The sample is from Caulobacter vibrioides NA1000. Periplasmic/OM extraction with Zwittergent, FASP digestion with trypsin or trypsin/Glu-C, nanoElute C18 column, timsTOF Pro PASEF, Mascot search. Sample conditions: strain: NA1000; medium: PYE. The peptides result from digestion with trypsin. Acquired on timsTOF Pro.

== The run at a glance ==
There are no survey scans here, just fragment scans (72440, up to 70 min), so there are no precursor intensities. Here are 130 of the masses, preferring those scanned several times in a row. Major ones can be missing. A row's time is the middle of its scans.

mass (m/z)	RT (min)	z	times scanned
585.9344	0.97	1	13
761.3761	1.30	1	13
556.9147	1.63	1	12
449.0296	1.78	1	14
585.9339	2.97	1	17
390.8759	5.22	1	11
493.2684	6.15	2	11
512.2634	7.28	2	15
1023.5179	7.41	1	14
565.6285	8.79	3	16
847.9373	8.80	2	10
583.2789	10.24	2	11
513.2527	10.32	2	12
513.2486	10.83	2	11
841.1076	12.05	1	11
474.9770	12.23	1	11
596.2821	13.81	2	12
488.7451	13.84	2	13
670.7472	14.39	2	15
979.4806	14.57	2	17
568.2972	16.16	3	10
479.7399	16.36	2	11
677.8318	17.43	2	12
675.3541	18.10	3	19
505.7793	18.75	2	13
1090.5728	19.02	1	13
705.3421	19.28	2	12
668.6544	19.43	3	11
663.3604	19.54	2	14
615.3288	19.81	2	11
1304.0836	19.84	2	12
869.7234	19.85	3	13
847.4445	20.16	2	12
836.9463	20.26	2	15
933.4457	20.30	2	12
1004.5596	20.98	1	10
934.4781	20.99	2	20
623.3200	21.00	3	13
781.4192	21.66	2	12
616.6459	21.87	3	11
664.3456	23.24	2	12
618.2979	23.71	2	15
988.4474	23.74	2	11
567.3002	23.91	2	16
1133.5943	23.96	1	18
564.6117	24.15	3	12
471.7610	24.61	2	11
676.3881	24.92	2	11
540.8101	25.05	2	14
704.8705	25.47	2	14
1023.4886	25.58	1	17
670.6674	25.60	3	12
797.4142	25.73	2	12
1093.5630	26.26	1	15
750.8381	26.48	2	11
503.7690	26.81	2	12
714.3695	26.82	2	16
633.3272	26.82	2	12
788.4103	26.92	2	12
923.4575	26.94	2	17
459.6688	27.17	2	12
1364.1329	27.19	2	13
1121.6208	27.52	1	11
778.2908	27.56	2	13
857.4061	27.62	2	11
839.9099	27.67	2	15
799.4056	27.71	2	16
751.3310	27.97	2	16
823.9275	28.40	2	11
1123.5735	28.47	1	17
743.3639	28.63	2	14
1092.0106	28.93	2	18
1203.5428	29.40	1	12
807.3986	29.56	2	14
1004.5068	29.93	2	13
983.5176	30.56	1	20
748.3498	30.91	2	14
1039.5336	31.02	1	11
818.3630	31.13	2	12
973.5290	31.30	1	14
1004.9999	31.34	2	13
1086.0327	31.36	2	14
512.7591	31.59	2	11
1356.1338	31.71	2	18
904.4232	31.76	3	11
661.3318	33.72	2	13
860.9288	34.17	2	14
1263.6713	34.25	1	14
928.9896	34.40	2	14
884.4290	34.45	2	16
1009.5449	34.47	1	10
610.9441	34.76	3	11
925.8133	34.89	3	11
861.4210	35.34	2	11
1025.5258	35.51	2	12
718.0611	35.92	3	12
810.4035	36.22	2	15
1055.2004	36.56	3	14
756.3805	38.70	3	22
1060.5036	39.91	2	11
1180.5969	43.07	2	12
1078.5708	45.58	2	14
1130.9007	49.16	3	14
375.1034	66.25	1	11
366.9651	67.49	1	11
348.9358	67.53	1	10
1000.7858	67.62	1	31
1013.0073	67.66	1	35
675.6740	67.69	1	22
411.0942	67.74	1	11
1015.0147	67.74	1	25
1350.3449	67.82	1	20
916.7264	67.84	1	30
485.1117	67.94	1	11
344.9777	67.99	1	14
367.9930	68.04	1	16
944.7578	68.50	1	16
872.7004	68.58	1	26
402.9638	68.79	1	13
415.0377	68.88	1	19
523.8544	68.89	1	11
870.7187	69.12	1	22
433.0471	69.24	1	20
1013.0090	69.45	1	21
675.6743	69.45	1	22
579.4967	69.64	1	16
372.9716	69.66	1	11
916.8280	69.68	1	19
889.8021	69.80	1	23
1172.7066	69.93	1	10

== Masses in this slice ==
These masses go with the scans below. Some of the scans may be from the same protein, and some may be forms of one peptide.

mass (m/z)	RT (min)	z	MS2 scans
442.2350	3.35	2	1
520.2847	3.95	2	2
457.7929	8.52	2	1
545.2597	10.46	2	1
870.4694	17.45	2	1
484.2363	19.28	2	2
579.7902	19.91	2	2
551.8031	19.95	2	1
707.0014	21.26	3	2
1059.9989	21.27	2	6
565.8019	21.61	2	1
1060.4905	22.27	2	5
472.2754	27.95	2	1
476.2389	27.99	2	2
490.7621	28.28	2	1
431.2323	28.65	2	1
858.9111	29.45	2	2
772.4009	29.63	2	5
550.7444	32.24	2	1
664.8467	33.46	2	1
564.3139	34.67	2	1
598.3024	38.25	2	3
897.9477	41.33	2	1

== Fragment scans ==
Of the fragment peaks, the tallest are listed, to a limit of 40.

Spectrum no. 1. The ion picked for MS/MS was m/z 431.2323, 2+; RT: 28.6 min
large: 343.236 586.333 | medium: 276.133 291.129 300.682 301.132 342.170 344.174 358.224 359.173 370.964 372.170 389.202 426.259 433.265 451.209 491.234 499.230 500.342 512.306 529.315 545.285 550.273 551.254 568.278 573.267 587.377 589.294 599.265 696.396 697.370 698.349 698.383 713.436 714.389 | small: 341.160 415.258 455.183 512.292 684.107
Putative peptide: FQGWPVK
Estimated confidence: 0.98
Next best: none found
Source protein: Transcription-repair-coupling factor (mfd, A0A0H3C9F5)
Fragment ions: b2+ 276.133, internal-GWP 341.160, y3+ 343.236, y4-NH3+ 512.292, y4+ 529.315, y5+ 586.333, b5-NH3+ 599.265, y6-NH3+ 697.370, y6+ 714.389

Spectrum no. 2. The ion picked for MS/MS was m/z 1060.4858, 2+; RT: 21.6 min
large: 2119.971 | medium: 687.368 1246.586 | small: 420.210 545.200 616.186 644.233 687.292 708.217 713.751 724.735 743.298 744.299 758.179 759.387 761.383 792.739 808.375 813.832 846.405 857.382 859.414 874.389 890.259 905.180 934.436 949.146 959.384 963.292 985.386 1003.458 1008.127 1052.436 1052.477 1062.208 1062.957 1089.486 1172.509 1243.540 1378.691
Putative peptide: GGGNSDTATIQSTAGDPGLN[Deamidated]SAK
Estimated confidence: 0.70
Next best: none found
Source protein: Outer membrane pilus secretion channel CpaC (cpaC, A0A0H3CC36), if the peptide is right
Fragment ions: y4+ 420.210, y7+ 687.368, b9-H2O+ 743.298, y9+ 859.414, b10+ 874.389, y21++ 1003.458, b12+ 1089.486, b13-H2O+ 1172.509, b14-H2O+ 1243.540, y13+ 1246.586, precursor+ 2119.971

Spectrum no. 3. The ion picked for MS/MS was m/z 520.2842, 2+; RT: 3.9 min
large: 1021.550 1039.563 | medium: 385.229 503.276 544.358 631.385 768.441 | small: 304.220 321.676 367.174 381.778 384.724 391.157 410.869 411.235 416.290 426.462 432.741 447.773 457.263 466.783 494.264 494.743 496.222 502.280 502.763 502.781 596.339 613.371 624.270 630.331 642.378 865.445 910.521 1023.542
Putative peptide: EAAHSQLKR
Estimated confidence: 0.99
Next best: none found
Source protein: Amino acid permease (CCNA_01242, A0A0H3C7N3)
Fragment ions: y6++ 384.724, y7-H2O++ 411.235, y3+ 416.290, b5+ 496.222, y4+ 544.358, y5-H2O+ 613.371, b6+ 624.270, y5+ 631.385, y6+ 768.441, b8+ 865.445, y8+ 910.521, precursor+ 1039.563

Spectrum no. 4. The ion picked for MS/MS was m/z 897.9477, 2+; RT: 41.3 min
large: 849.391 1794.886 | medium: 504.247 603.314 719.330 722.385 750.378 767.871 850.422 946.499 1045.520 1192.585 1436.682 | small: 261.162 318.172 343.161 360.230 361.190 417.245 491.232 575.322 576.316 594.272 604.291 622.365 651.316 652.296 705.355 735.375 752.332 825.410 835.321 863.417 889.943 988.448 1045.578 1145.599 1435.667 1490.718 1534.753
Putative peptide: FLVGGEFPVPTGSDTSGK
Estimated confidence: 0.90
Next best: none found
Source protein: Outer membrane pilus secretion channel CpaC (cpaC, A0A0H3CC36)
Fragment ions: b2+ 261.162, internal-VGGE 343.161, b3+ 360.230, b4+ 417.245, a6+ 575.322, y6+ 594.272, b6+ 603.314, a7+ 722.385, b7+ 750.378, y8+ 752.332, y16++ 767.871, y9+ 849.391, b9+ 946.499, y11+ 1045.520, y12+ 1192.585, y15+ 1435.667, y16+ 1534.753, precursor+ 1794.886

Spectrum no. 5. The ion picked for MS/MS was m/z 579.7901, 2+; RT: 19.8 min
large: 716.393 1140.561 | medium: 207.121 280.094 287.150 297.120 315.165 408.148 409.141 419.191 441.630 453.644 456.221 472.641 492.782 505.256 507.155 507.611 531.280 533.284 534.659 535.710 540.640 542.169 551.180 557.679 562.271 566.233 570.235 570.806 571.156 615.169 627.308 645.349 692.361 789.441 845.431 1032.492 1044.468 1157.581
Putative peptide: QGQEALLEDR
Estimated confidence: 0.99
Next best: none found
Source protein: Transcription-repair-coupling factor (mfd, A0A0H3C9F5)
Fragment ions: b3-NH3+ 297.120, y3+ 419.191, b6+ 627.308, y5+ 645.349, y6+ 716.393, y7+ 845.431

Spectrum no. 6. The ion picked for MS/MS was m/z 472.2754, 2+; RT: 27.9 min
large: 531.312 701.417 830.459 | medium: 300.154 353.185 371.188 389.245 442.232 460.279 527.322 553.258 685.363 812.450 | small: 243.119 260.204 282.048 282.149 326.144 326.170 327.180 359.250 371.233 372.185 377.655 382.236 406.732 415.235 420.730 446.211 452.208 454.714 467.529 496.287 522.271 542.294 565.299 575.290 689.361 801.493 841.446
Putative peptide: LEGLAAEIK
Estimated confidence: 0.99
Next best: none found
Source protein: Ketoacyl reductase hetN (hetN, A0A0H3C620)
Fragment ions: b3+ 300.154, y8-H2O++ 406.732, y4+ 460.279, y5+ 531.312, y7+ 701.417, y8-H2O+ 812.450, y8+ 830.459

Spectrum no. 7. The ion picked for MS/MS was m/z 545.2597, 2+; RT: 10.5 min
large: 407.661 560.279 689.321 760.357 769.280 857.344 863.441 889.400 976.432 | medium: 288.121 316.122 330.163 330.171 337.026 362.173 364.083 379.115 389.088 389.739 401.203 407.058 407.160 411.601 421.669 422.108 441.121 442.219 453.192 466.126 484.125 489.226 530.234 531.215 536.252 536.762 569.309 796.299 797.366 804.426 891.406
Putative peptide: LSEAEQAADR
Estimated confidence: 0.99
Next best: none found
Source protein: Transcription-repair-coupling factor (mfd, A0A0H3C9F5)
Fragment ions: internal-SEA 288.121, b3+ 330.163, b4+ 401.203, precursor-H2O++ 536.252, y5+ 560.279, y6+ 689.321, y7+ 760.357, y8+ 889.400, y9+ 976.432

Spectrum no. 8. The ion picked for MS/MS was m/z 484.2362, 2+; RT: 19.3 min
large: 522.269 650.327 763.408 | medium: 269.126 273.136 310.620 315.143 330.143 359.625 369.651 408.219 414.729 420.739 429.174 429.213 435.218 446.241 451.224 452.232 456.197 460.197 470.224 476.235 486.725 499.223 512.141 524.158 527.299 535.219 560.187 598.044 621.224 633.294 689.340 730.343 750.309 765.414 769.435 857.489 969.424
Putative peptide: GM[Oxidation]IQAFER
Estimated confidence: 0.99
Next best: none found
Source protein: Outer membrane pilus secretion channel CpaC (cpaC, A0A0H3CC36)
Fragment ions: b4-NH3+ 429.174, y3+ 451.224, y4+ 522.269, y5-NH3+ 633.294, y5+ 650.327, y6+ 763.408

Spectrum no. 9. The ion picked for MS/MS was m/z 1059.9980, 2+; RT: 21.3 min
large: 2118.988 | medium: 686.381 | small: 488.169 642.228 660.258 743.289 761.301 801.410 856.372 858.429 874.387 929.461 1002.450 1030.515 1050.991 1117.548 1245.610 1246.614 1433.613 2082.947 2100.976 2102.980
Putative peptide: GGGNSDTATIQSTAGDPGLNSAK
Estimated confidence: 0.90
Next best: none found
Source protein: Outer membrane pilus secretion channel CpaC (cpaC, A0A0H3CC36)
Fragment ions: b6+ 488.169, b8+ 660.258, y7+ 686.381, b9-H2O+ 743.289, b9+ 761.301, y8+ 801.410, b10-H2O+ 856.372, y9+ 858.429, b10+ 874.387, y10+ 929.461, b11+ 1002.450, y11+ 1030.515, precursor-H2O++ 1050.991, y12+ 1117.548, y13+ 1245.610, y13+ isotope 1246.614, b16+ 1433.613, precursor+ 2118.988

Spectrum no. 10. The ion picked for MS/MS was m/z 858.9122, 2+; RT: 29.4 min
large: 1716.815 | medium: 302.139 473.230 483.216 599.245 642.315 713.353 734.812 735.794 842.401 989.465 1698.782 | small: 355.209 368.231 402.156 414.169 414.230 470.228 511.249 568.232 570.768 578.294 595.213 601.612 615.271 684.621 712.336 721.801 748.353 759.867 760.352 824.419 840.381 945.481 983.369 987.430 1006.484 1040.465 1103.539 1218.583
Putative peptide: AQDSVNLFEATADHAK
Estimated confidence: 0.99
Next best: none found
Source protein: Transcription-repair-coupling factor (mfd, A0A0H3C9F5)
Fragment ions: y3+ 355.209, b4+ 402.156, internal-SVNL 414.230, y4+ 470.228, b5-H2O+ 483.216, b6+ 615.271, y6+ 642.315, y7+ 713.353, y8+ 842.401, b9-NH3+ 987.430, y9+ 989.465, precursor+ 1716.815

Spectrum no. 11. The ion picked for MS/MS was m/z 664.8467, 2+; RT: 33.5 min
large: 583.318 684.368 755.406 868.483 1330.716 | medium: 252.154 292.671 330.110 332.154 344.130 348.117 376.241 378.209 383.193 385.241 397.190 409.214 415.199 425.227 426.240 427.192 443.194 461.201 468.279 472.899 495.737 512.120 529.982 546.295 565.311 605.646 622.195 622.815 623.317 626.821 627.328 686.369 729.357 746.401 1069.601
Putative peptide: EMSIIATPPVDR
Estimated confidence: 0.90
Next best: none found
Source protein: Transcription-repair-coupling factor (mfd, A0A0H3C9F5)
Fragment ions: b3-H2O+ 330.110, b3+ 348.117, y7++ 378.209, internal-SIIA 385.241, y8-NH3++ 426.240, b4-H2O+ 443.194, b4+ 461.201, y5-H2O+ 565.311, y5+ 583.318, b6-H2O+ 627.328, y6+ 684.368, y7+ 755.406, y8+ 868.483

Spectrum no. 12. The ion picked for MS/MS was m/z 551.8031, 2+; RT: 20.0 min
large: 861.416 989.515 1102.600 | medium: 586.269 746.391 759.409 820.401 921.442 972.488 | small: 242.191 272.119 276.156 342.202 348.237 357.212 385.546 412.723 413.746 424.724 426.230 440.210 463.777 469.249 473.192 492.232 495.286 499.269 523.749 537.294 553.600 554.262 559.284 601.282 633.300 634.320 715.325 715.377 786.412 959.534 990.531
Putative peptide: IKDLEDIEK
Estimated confidence: 0.99
Next best: none found
Source protein: Transcription-repair-coupling factor (mfd, A0A0H3C9F5)
Fragment ions: y2+ 276.156, b3+ 357.212, y5+ 633.300, y6+ 746.391, y7+ 861.416, y8-NH3+ 972.488, y8+ 989.515, precursor+ 1102.600

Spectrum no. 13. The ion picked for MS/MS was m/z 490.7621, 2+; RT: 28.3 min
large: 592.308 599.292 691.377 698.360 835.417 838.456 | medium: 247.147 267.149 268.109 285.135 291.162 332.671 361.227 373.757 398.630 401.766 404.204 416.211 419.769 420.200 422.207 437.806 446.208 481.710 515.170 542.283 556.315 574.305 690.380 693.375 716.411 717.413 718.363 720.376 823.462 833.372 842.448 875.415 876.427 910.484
Putative peptide: AAFVVAMSGK
Estimated confidence: 0.99
Next best: none found
Source protein: Transcription-repair-coupling factor (mfd, A0A0H3C9F5)
Fragment ions: y3+ 291.162, y4-H2O+ 404.204, y4+ 422.207, y6-H2O+ 574.305, y6+ 592.308, y7+ 691.377, y8+ 838.456

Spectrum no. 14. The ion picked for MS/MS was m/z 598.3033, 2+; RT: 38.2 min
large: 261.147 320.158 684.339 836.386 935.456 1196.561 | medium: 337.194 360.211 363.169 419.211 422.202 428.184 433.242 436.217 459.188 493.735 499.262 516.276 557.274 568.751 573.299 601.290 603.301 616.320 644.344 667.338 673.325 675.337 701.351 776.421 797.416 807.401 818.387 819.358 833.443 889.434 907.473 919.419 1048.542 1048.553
Putative peptide: AYQGPVGYVIE
Estimated confidence: 0.99
Next best: none found
Source protein: Outer membrane pilus secretion channel CpaC (cpaC, A0A0H3CC36)
Fragment ions: y2+ 261.147, internal-VGY 320.158, y3+ 360.211, b3+ 363.169, internal-GYVI 433.242, b6+ 616.320, b7+ 673.325, y7+ 776.421, b8-H2O+ 818.387, b8-NH3+ 819.358, y8+ 833.443, b8+ 836.386, b9+ 935.456, b10+ 1048.542

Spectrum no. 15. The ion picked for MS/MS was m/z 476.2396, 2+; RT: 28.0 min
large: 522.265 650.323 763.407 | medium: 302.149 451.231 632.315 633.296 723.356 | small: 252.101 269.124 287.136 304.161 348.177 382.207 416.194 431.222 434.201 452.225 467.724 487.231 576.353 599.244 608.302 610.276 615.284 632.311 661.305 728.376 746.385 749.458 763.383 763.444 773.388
Compared with scan 8, this peptide measures about 15.99 Da lighter. Shared peaks include scan 8's y3+, y4+, y5+ and y6+.
Putative peptide: GMIQAFER
Estimated confidence: 0.99
Next best: none found
Source protein: Outer membrane pilus secretion channel CpaC (cpaC, A0A0H3CC36)
Fragment ions: y2-NH3+ 287.136, b3+ 302.149, y2+ 304.161, y6++ 382.207, y3-NH3+ 434.201, y3+ 451.231, precursor-NH3++ 467.724, y4+ 522.265, y5-H2O+ 632.315, y5-NH3+ 633.296, y5+ 650.323, y6-NH3+ 746.385, y6+ 763.407

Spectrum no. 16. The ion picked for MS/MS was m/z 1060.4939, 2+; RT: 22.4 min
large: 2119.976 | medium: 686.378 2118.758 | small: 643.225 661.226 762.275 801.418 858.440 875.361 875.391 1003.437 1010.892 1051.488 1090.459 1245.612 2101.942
Compared with scan 9, this peptide measures about 0.99 Da heavier. Shared peaks include scan 9's y7+, y8+, y9+ and y13+. Shifted by that mass: scan 9's b9+ to 762.275, b10+ to 875.361, b11+ to 1003.437.
Putative peptide: GGGN[Deamidated]SDTATIQSTAGDPGLNSAK
Estimated confidence: 0.75
Next best: none found
Source protein: Outer membrane pilus secretion channel CpaC (cpaC, A0A0H3CC36), if the peptide is right
Fragment ions: b8-H2O+ 643.225, y7+ 686.378, b9+ 762.275, y8+ 801.418, y9+ 858.440, b10+ 875.361, b11+ 1003.437, precursor-H2O++ 1051.488, b12+ 1090.459, y13+ 1245.612, precursor+ 2119.976

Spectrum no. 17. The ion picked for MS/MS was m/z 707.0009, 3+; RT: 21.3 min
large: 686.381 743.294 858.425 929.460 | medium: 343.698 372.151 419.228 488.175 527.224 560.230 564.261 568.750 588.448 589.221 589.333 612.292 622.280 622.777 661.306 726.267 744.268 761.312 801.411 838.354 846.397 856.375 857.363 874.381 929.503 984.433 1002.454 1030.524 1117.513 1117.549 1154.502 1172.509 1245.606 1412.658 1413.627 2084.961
The same neutral mass as scan 9, at another charge and at about the same time. Recurring here: that scan's b11+, y7+, y8+, y9+, y10+, y11+, y12+ and y13+.
Putative peptide: GGGNSDTATIQSTAGDPGLNSAK
Estimated confidence: 0.99
Next best: none found
Source protein: Outer membrane pilus secretion channel CpaC (cpaC, A0A0H3CC36)
Fragment ions: y7++ 343.698, y4+ 419.228, b6+ 488.175, b7+ 589.221, y6+ 589.333, y7+ 686.381, b9-H2O+ 743.294, b9-NH3+ 744.268, b9+ 761.312, y8+ 801.411, a10+ 846.397, b10-H2O+ 856.375, b10-NH3+ 857.363, y9+ 858.425, b10+ 874.381, y10+ 929.460, b11-H2O+ 984.433, b11+ 1002.454, y11+ 1030.524, y12+ 1117.549, b13-H2O+ 1172.509, y13+ 1245.606

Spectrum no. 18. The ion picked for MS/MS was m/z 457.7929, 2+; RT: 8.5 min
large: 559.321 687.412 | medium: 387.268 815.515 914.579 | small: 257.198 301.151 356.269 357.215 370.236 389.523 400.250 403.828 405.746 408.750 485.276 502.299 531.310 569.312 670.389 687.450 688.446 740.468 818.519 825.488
Putative peptide: VKKGDVLR
Estimated confidence: 0.99
Next best: none found
Source protein: Large ribosomal subunit protein uL14 (rplN, B8H4E4)
Fragment ions: internal-KK 257.198, internal-KGD 301.151, b3+ 356.269, y3+ 387.268, y4-NH3+ 485.276, y4+ 502.299, y5+ 559.321, y6-NH3+ 670.389, y6+ 687.412, b7+ 740.468, y7+ 815.515, precursor+ 914.579

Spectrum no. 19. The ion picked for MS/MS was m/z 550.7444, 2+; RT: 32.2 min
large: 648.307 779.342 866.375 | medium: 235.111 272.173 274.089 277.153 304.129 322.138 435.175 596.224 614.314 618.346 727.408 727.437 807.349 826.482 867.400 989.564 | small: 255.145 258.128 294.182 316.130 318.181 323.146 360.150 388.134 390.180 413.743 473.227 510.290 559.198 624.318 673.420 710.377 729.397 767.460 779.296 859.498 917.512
Putative peptide: SFSMGGFDPR
Estimated confidence: 0.90
Next best: none found
Source protein: Oxacillin resistance-associated protein fmtC (CCNA_02127, A0A0H3C9V2)
Fragment ions: b2+ 235.111, y2-NH3+ 255.145, y2+ 272.173, b3-H2O+ 304.129, b3+ 322.138, y7++ 390.180, b4-H2O+ 435.175, y6+ 648.307, y7+ 779.342, y8+ 866.375

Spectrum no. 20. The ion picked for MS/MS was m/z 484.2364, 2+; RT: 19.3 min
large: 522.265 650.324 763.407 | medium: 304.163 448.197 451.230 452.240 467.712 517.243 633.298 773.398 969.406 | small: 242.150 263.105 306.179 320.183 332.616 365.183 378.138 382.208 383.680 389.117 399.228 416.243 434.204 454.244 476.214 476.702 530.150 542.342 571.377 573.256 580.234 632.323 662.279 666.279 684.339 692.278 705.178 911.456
Same precursor as scan 8 and at about the same time. Shared peaks include scan 8's y3+, y4+, y5+ and y6+.
Putative peptide: GM[Oxidation]IQAFER
Estimated confidence: 0.99
Next best: none found
Source protein: Outer membrane pilus secretion channel CpaC (cpaC, A0A0H3CC36)
Fragment ions: internal-IQ 242.150, y2+ 304.163, y6++ 382.208, y3-NH3+ 434.204, y3+ 451.230, precursor-CH4SO++ 452.240, internal-QAFE 476.214, b5+ 517.243, y4+ 522.265, y5-NH3+ 633.298, y5+ 650.324, y6+ 763.407

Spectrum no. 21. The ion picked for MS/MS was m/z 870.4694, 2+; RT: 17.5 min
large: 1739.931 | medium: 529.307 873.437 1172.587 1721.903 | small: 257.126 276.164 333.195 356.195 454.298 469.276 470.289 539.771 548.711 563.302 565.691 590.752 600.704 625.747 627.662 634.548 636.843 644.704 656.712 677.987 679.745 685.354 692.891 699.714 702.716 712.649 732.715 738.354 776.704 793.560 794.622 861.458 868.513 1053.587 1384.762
Putative peptide: NAAVIVNK[Carbamidomethyl]QSEPVGTR
Estimated confidence: 0.40
Next best: none found
Source protein: Large ribosomal subunit protein uL14 (rplN, B8H4E4), if the peptide is right
Fragment ions: b3+ 257.126, y2+ 276.164, b4+ 356.195, b5+ 469.276, y5+ 529.307, y12++ 692.891, precursor-H2O++ 861.458, y8+ 873.437, y10+ 1172.587, y12+ 1384.762, precursor+ 1739.931

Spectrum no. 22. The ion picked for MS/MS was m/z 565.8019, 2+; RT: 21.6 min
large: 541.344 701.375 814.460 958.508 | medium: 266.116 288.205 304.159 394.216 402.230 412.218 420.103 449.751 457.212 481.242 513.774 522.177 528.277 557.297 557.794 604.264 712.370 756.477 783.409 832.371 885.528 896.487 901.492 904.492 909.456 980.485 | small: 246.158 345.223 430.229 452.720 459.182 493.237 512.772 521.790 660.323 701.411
Putative peptide: TAGSLC[Carbamidomethyl]PVVAR
Estimated confidence: 0.99
Next best: none found
Source protein: Outer membrane pilus secretion channel CpaC (cpaC, A0A0H3CC36)
Fragment ions: y2+ 246.158, y3+ 345.223, b5-H2O+ 412.218, b5+ 430.229, y5+ 541.344, y6+ 701.375, y7+ 814.460, y8+ 901.492, y9+ 958.508

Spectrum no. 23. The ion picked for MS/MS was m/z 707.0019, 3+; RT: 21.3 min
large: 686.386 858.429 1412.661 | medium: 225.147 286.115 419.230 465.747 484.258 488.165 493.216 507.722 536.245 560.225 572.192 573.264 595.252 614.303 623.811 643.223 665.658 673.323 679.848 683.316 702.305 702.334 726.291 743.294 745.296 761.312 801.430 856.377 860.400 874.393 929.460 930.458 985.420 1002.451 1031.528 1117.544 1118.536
The same neutral mass as scan 9, at another charge and at about the same time. The peaks in common include that scan's b6+, b9+, b10+, b11+, y7+, y9+, y10+ and y12+.
Putative peptide: GGGNSDTATIQSTAGDPGLNSAK
Estimated confidence: 0.90
Next best: none found
Source protein: Outer membrane pilus secretion channel CpaC (cpaC, A0A0H3CC36)
Fragment ions: b4+ 286.115, y4+ 419.230, b6+ 488.165, b7-NH3+ 572.192, y13-H2O++ 614.303, b8-NH3+ 643.223, y14++ 679.848, y7+ 686.386, b9-H2O+ 743.294, b9+ 761.312, b10-H2O+ 856.377, y9+ 858.429, b10+ 874.393, y10+ 929.460, b11-NH3+ 985.420, b11+ 1002.451, y12+ 1117.544

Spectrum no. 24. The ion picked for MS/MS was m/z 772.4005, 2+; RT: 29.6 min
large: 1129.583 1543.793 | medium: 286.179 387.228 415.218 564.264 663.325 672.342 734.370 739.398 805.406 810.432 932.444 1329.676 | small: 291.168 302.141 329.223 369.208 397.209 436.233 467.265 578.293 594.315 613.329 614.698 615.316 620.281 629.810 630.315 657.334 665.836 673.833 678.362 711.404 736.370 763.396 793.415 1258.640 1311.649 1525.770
Putative peptide: TLAEPNLAAVSGESGK
Estimated confidence: 0.99
Next best: none found
Source protein: Outer membrane pilus secretion channel CpaC (cpaC, A0A0H3CC36)
Fragment ions: b3+ 286.179, y3+ 291.168, a4+ 387.228, b4-H2O+ 397.209, b4+ 415.218, internal-PNLAA 467.265, y6+ 564.264, y13++ 629.810, y13++ isotope 630.315, y7+ 663.325, a7+ 711.404, y8+ 734.370, b7+ 739.398, precursor-H2O++ 763.396, b8-NH3+ 793.415, y9+ 805.406, b8+ 810.432, y12+ 1129.583, y13+ 1258.640, y14-H2O+ 1311.649, y14+ 1329.676, precursor+ 1543.793

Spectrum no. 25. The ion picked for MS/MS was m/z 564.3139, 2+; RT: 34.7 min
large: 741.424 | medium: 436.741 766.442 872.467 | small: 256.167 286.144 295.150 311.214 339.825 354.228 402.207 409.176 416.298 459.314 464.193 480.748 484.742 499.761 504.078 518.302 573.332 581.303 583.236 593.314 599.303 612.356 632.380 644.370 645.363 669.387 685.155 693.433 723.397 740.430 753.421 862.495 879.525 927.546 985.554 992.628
Putative peptide: AAIMPADGLIR
Estimated confidence: 0.99
Next best: none found
Source protein: Peptidyl-prolyl cis-trans isomerase (CCNA_02889, A0A0H3CBQ0)
Fragment ions: b3+ 256.167, y8++ 436.741, y5+ 573.332, y6+ 644.370, y7+ 741.424, y8+ 872.467, y9+ 985.554

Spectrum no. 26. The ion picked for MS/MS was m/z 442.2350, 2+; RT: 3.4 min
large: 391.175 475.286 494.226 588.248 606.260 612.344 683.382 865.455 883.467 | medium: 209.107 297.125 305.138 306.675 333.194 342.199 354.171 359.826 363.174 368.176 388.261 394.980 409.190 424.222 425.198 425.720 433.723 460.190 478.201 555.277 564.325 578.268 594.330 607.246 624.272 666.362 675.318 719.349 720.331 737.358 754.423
Compared with scan 3, this peptide measures about 156.10 Da lighter. The peaks in common include scan 3's b6+. Moved by the same mass, divided by the ion's charge: that scan's y4+ to 388.261 (y3+ here), y5+ to 475.286 (y4+ here), y6+ to 612.344 (y5+ here), y6++ to 306.675 (y5++ here), y8+ to 754.423 (y7+ here).
Putative peptide: EAAHSQLK
Estimated confidence: 0.99
Next best: none found
Source protein: Amino acid permease (CCNA_01242, A0A0H3C7N3)
Fragment ions: y5++ 306.675, y6-H2O++ 333.194, y6++ 342.199, y3+ 388.261, b4-H2O+ 391.175, b4+ 409.190, precursor-NH3++ 433.723, y4+ 475.286, b5-H2O+ 478.201, y5-H2O+ 594.330, b6-H2O+ 606.260, b6-NH3+ 607.246, y5+ 612.344, b6+ 624.272, y6-NH3+ 666.362, y6+ 683.382, b7-H2O+ 719.349, b7-NH3+ 720.331, b7+ 737.358, y7+ 754.423, precursor+ 883.467

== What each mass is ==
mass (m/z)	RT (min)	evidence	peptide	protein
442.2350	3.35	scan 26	EAAHSQLK	Amino acid permease (A0A0H3C7N3)
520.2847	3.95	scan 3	EAAHSQLKR	Amino acid permease (A0A0H3C7N3)
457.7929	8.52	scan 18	VKKGDVLR	rplN
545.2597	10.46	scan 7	LSEAEQAADR	mfd
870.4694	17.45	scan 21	NAAVIVNK[Carbamidomethyl]QSEPVGTR (only a guess)	rplN, if the peptide is right
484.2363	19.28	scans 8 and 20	GM[Oxidation]IQAFER	cpaC
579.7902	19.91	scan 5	QGQEALLEDR	mfd
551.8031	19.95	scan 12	IKDLEDIEK	mfd
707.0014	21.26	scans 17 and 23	GGGNSDTATIQSTAGDPGLNSAK	cpaC
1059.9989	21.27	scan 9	GGGNSDTATIQSTAGDPGLNSAK	cpaC
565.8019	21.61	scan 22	TAGSLC[Carbamidomethyl]PVVAR	cpaC
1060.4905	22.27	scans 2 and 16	GGGN[Deamidated]SDTATIQSTAGDPGLNSAK (uncertain)	cpaC, if the peptide is right
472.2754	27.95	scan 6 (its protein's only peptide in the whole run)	LEGLAAEIK	hetN (rests on one peptide)
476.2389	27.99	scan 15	GMIQAFER	cpaC
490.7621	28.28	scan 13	AAFVVAMSGK	mfd
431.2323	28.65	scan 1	FQGWPVK	mfd
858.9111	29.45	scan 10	AQDSVNLFEATADHAK	mfd
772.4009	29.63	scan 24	TLAEPNLAAVSGESGK	cpaC
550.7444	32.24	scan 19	SFSMGGFDPR	Oxacillin resistance-associated protein fmtC (A0A0H3C9V2)
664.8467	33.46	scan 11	EMSIIATPPVDR	mfd
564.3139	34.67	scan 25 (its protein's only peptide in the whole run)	AAIMPADGLIR	Peptidyl-prolyl cis-trans isomerase (A0A0H3CBQ0) (rests on one peptide)
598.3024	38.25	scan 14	AYQGPVGYVIE	cpaC
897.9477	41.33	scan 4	FLVGGEFPVPTGSDTSGK	cpaC

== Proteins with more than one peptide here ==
- Scans 1, 5, 7, 10, 11, 12 and 13: 7 peptides of Transcription-repair-coupling factor (mfd, A0A0H3C9F5). These scans cover residues 369-384, 647-656, 679-685, 778-789, 825-833, 996-1005 and 1037-1046 of its 1155 residues.
- Scans 3 and 26: 2 peptides of Amino acid permease (CCNA_01242, A0A0H3C7N3). These scans cover residues 18-26 of its 531 residues.
- Scans 4, 8, 9, 14, 15, 17, 20, 22, 23 and 24: 6 peptides of Outer membrane pilus secretion channel CpaC (cpaC, A0A0H3CC36). These scans cover residues 299-340, 346-379 and 550-560 of its 560 residues. Scans 2 and 16 may belong here too.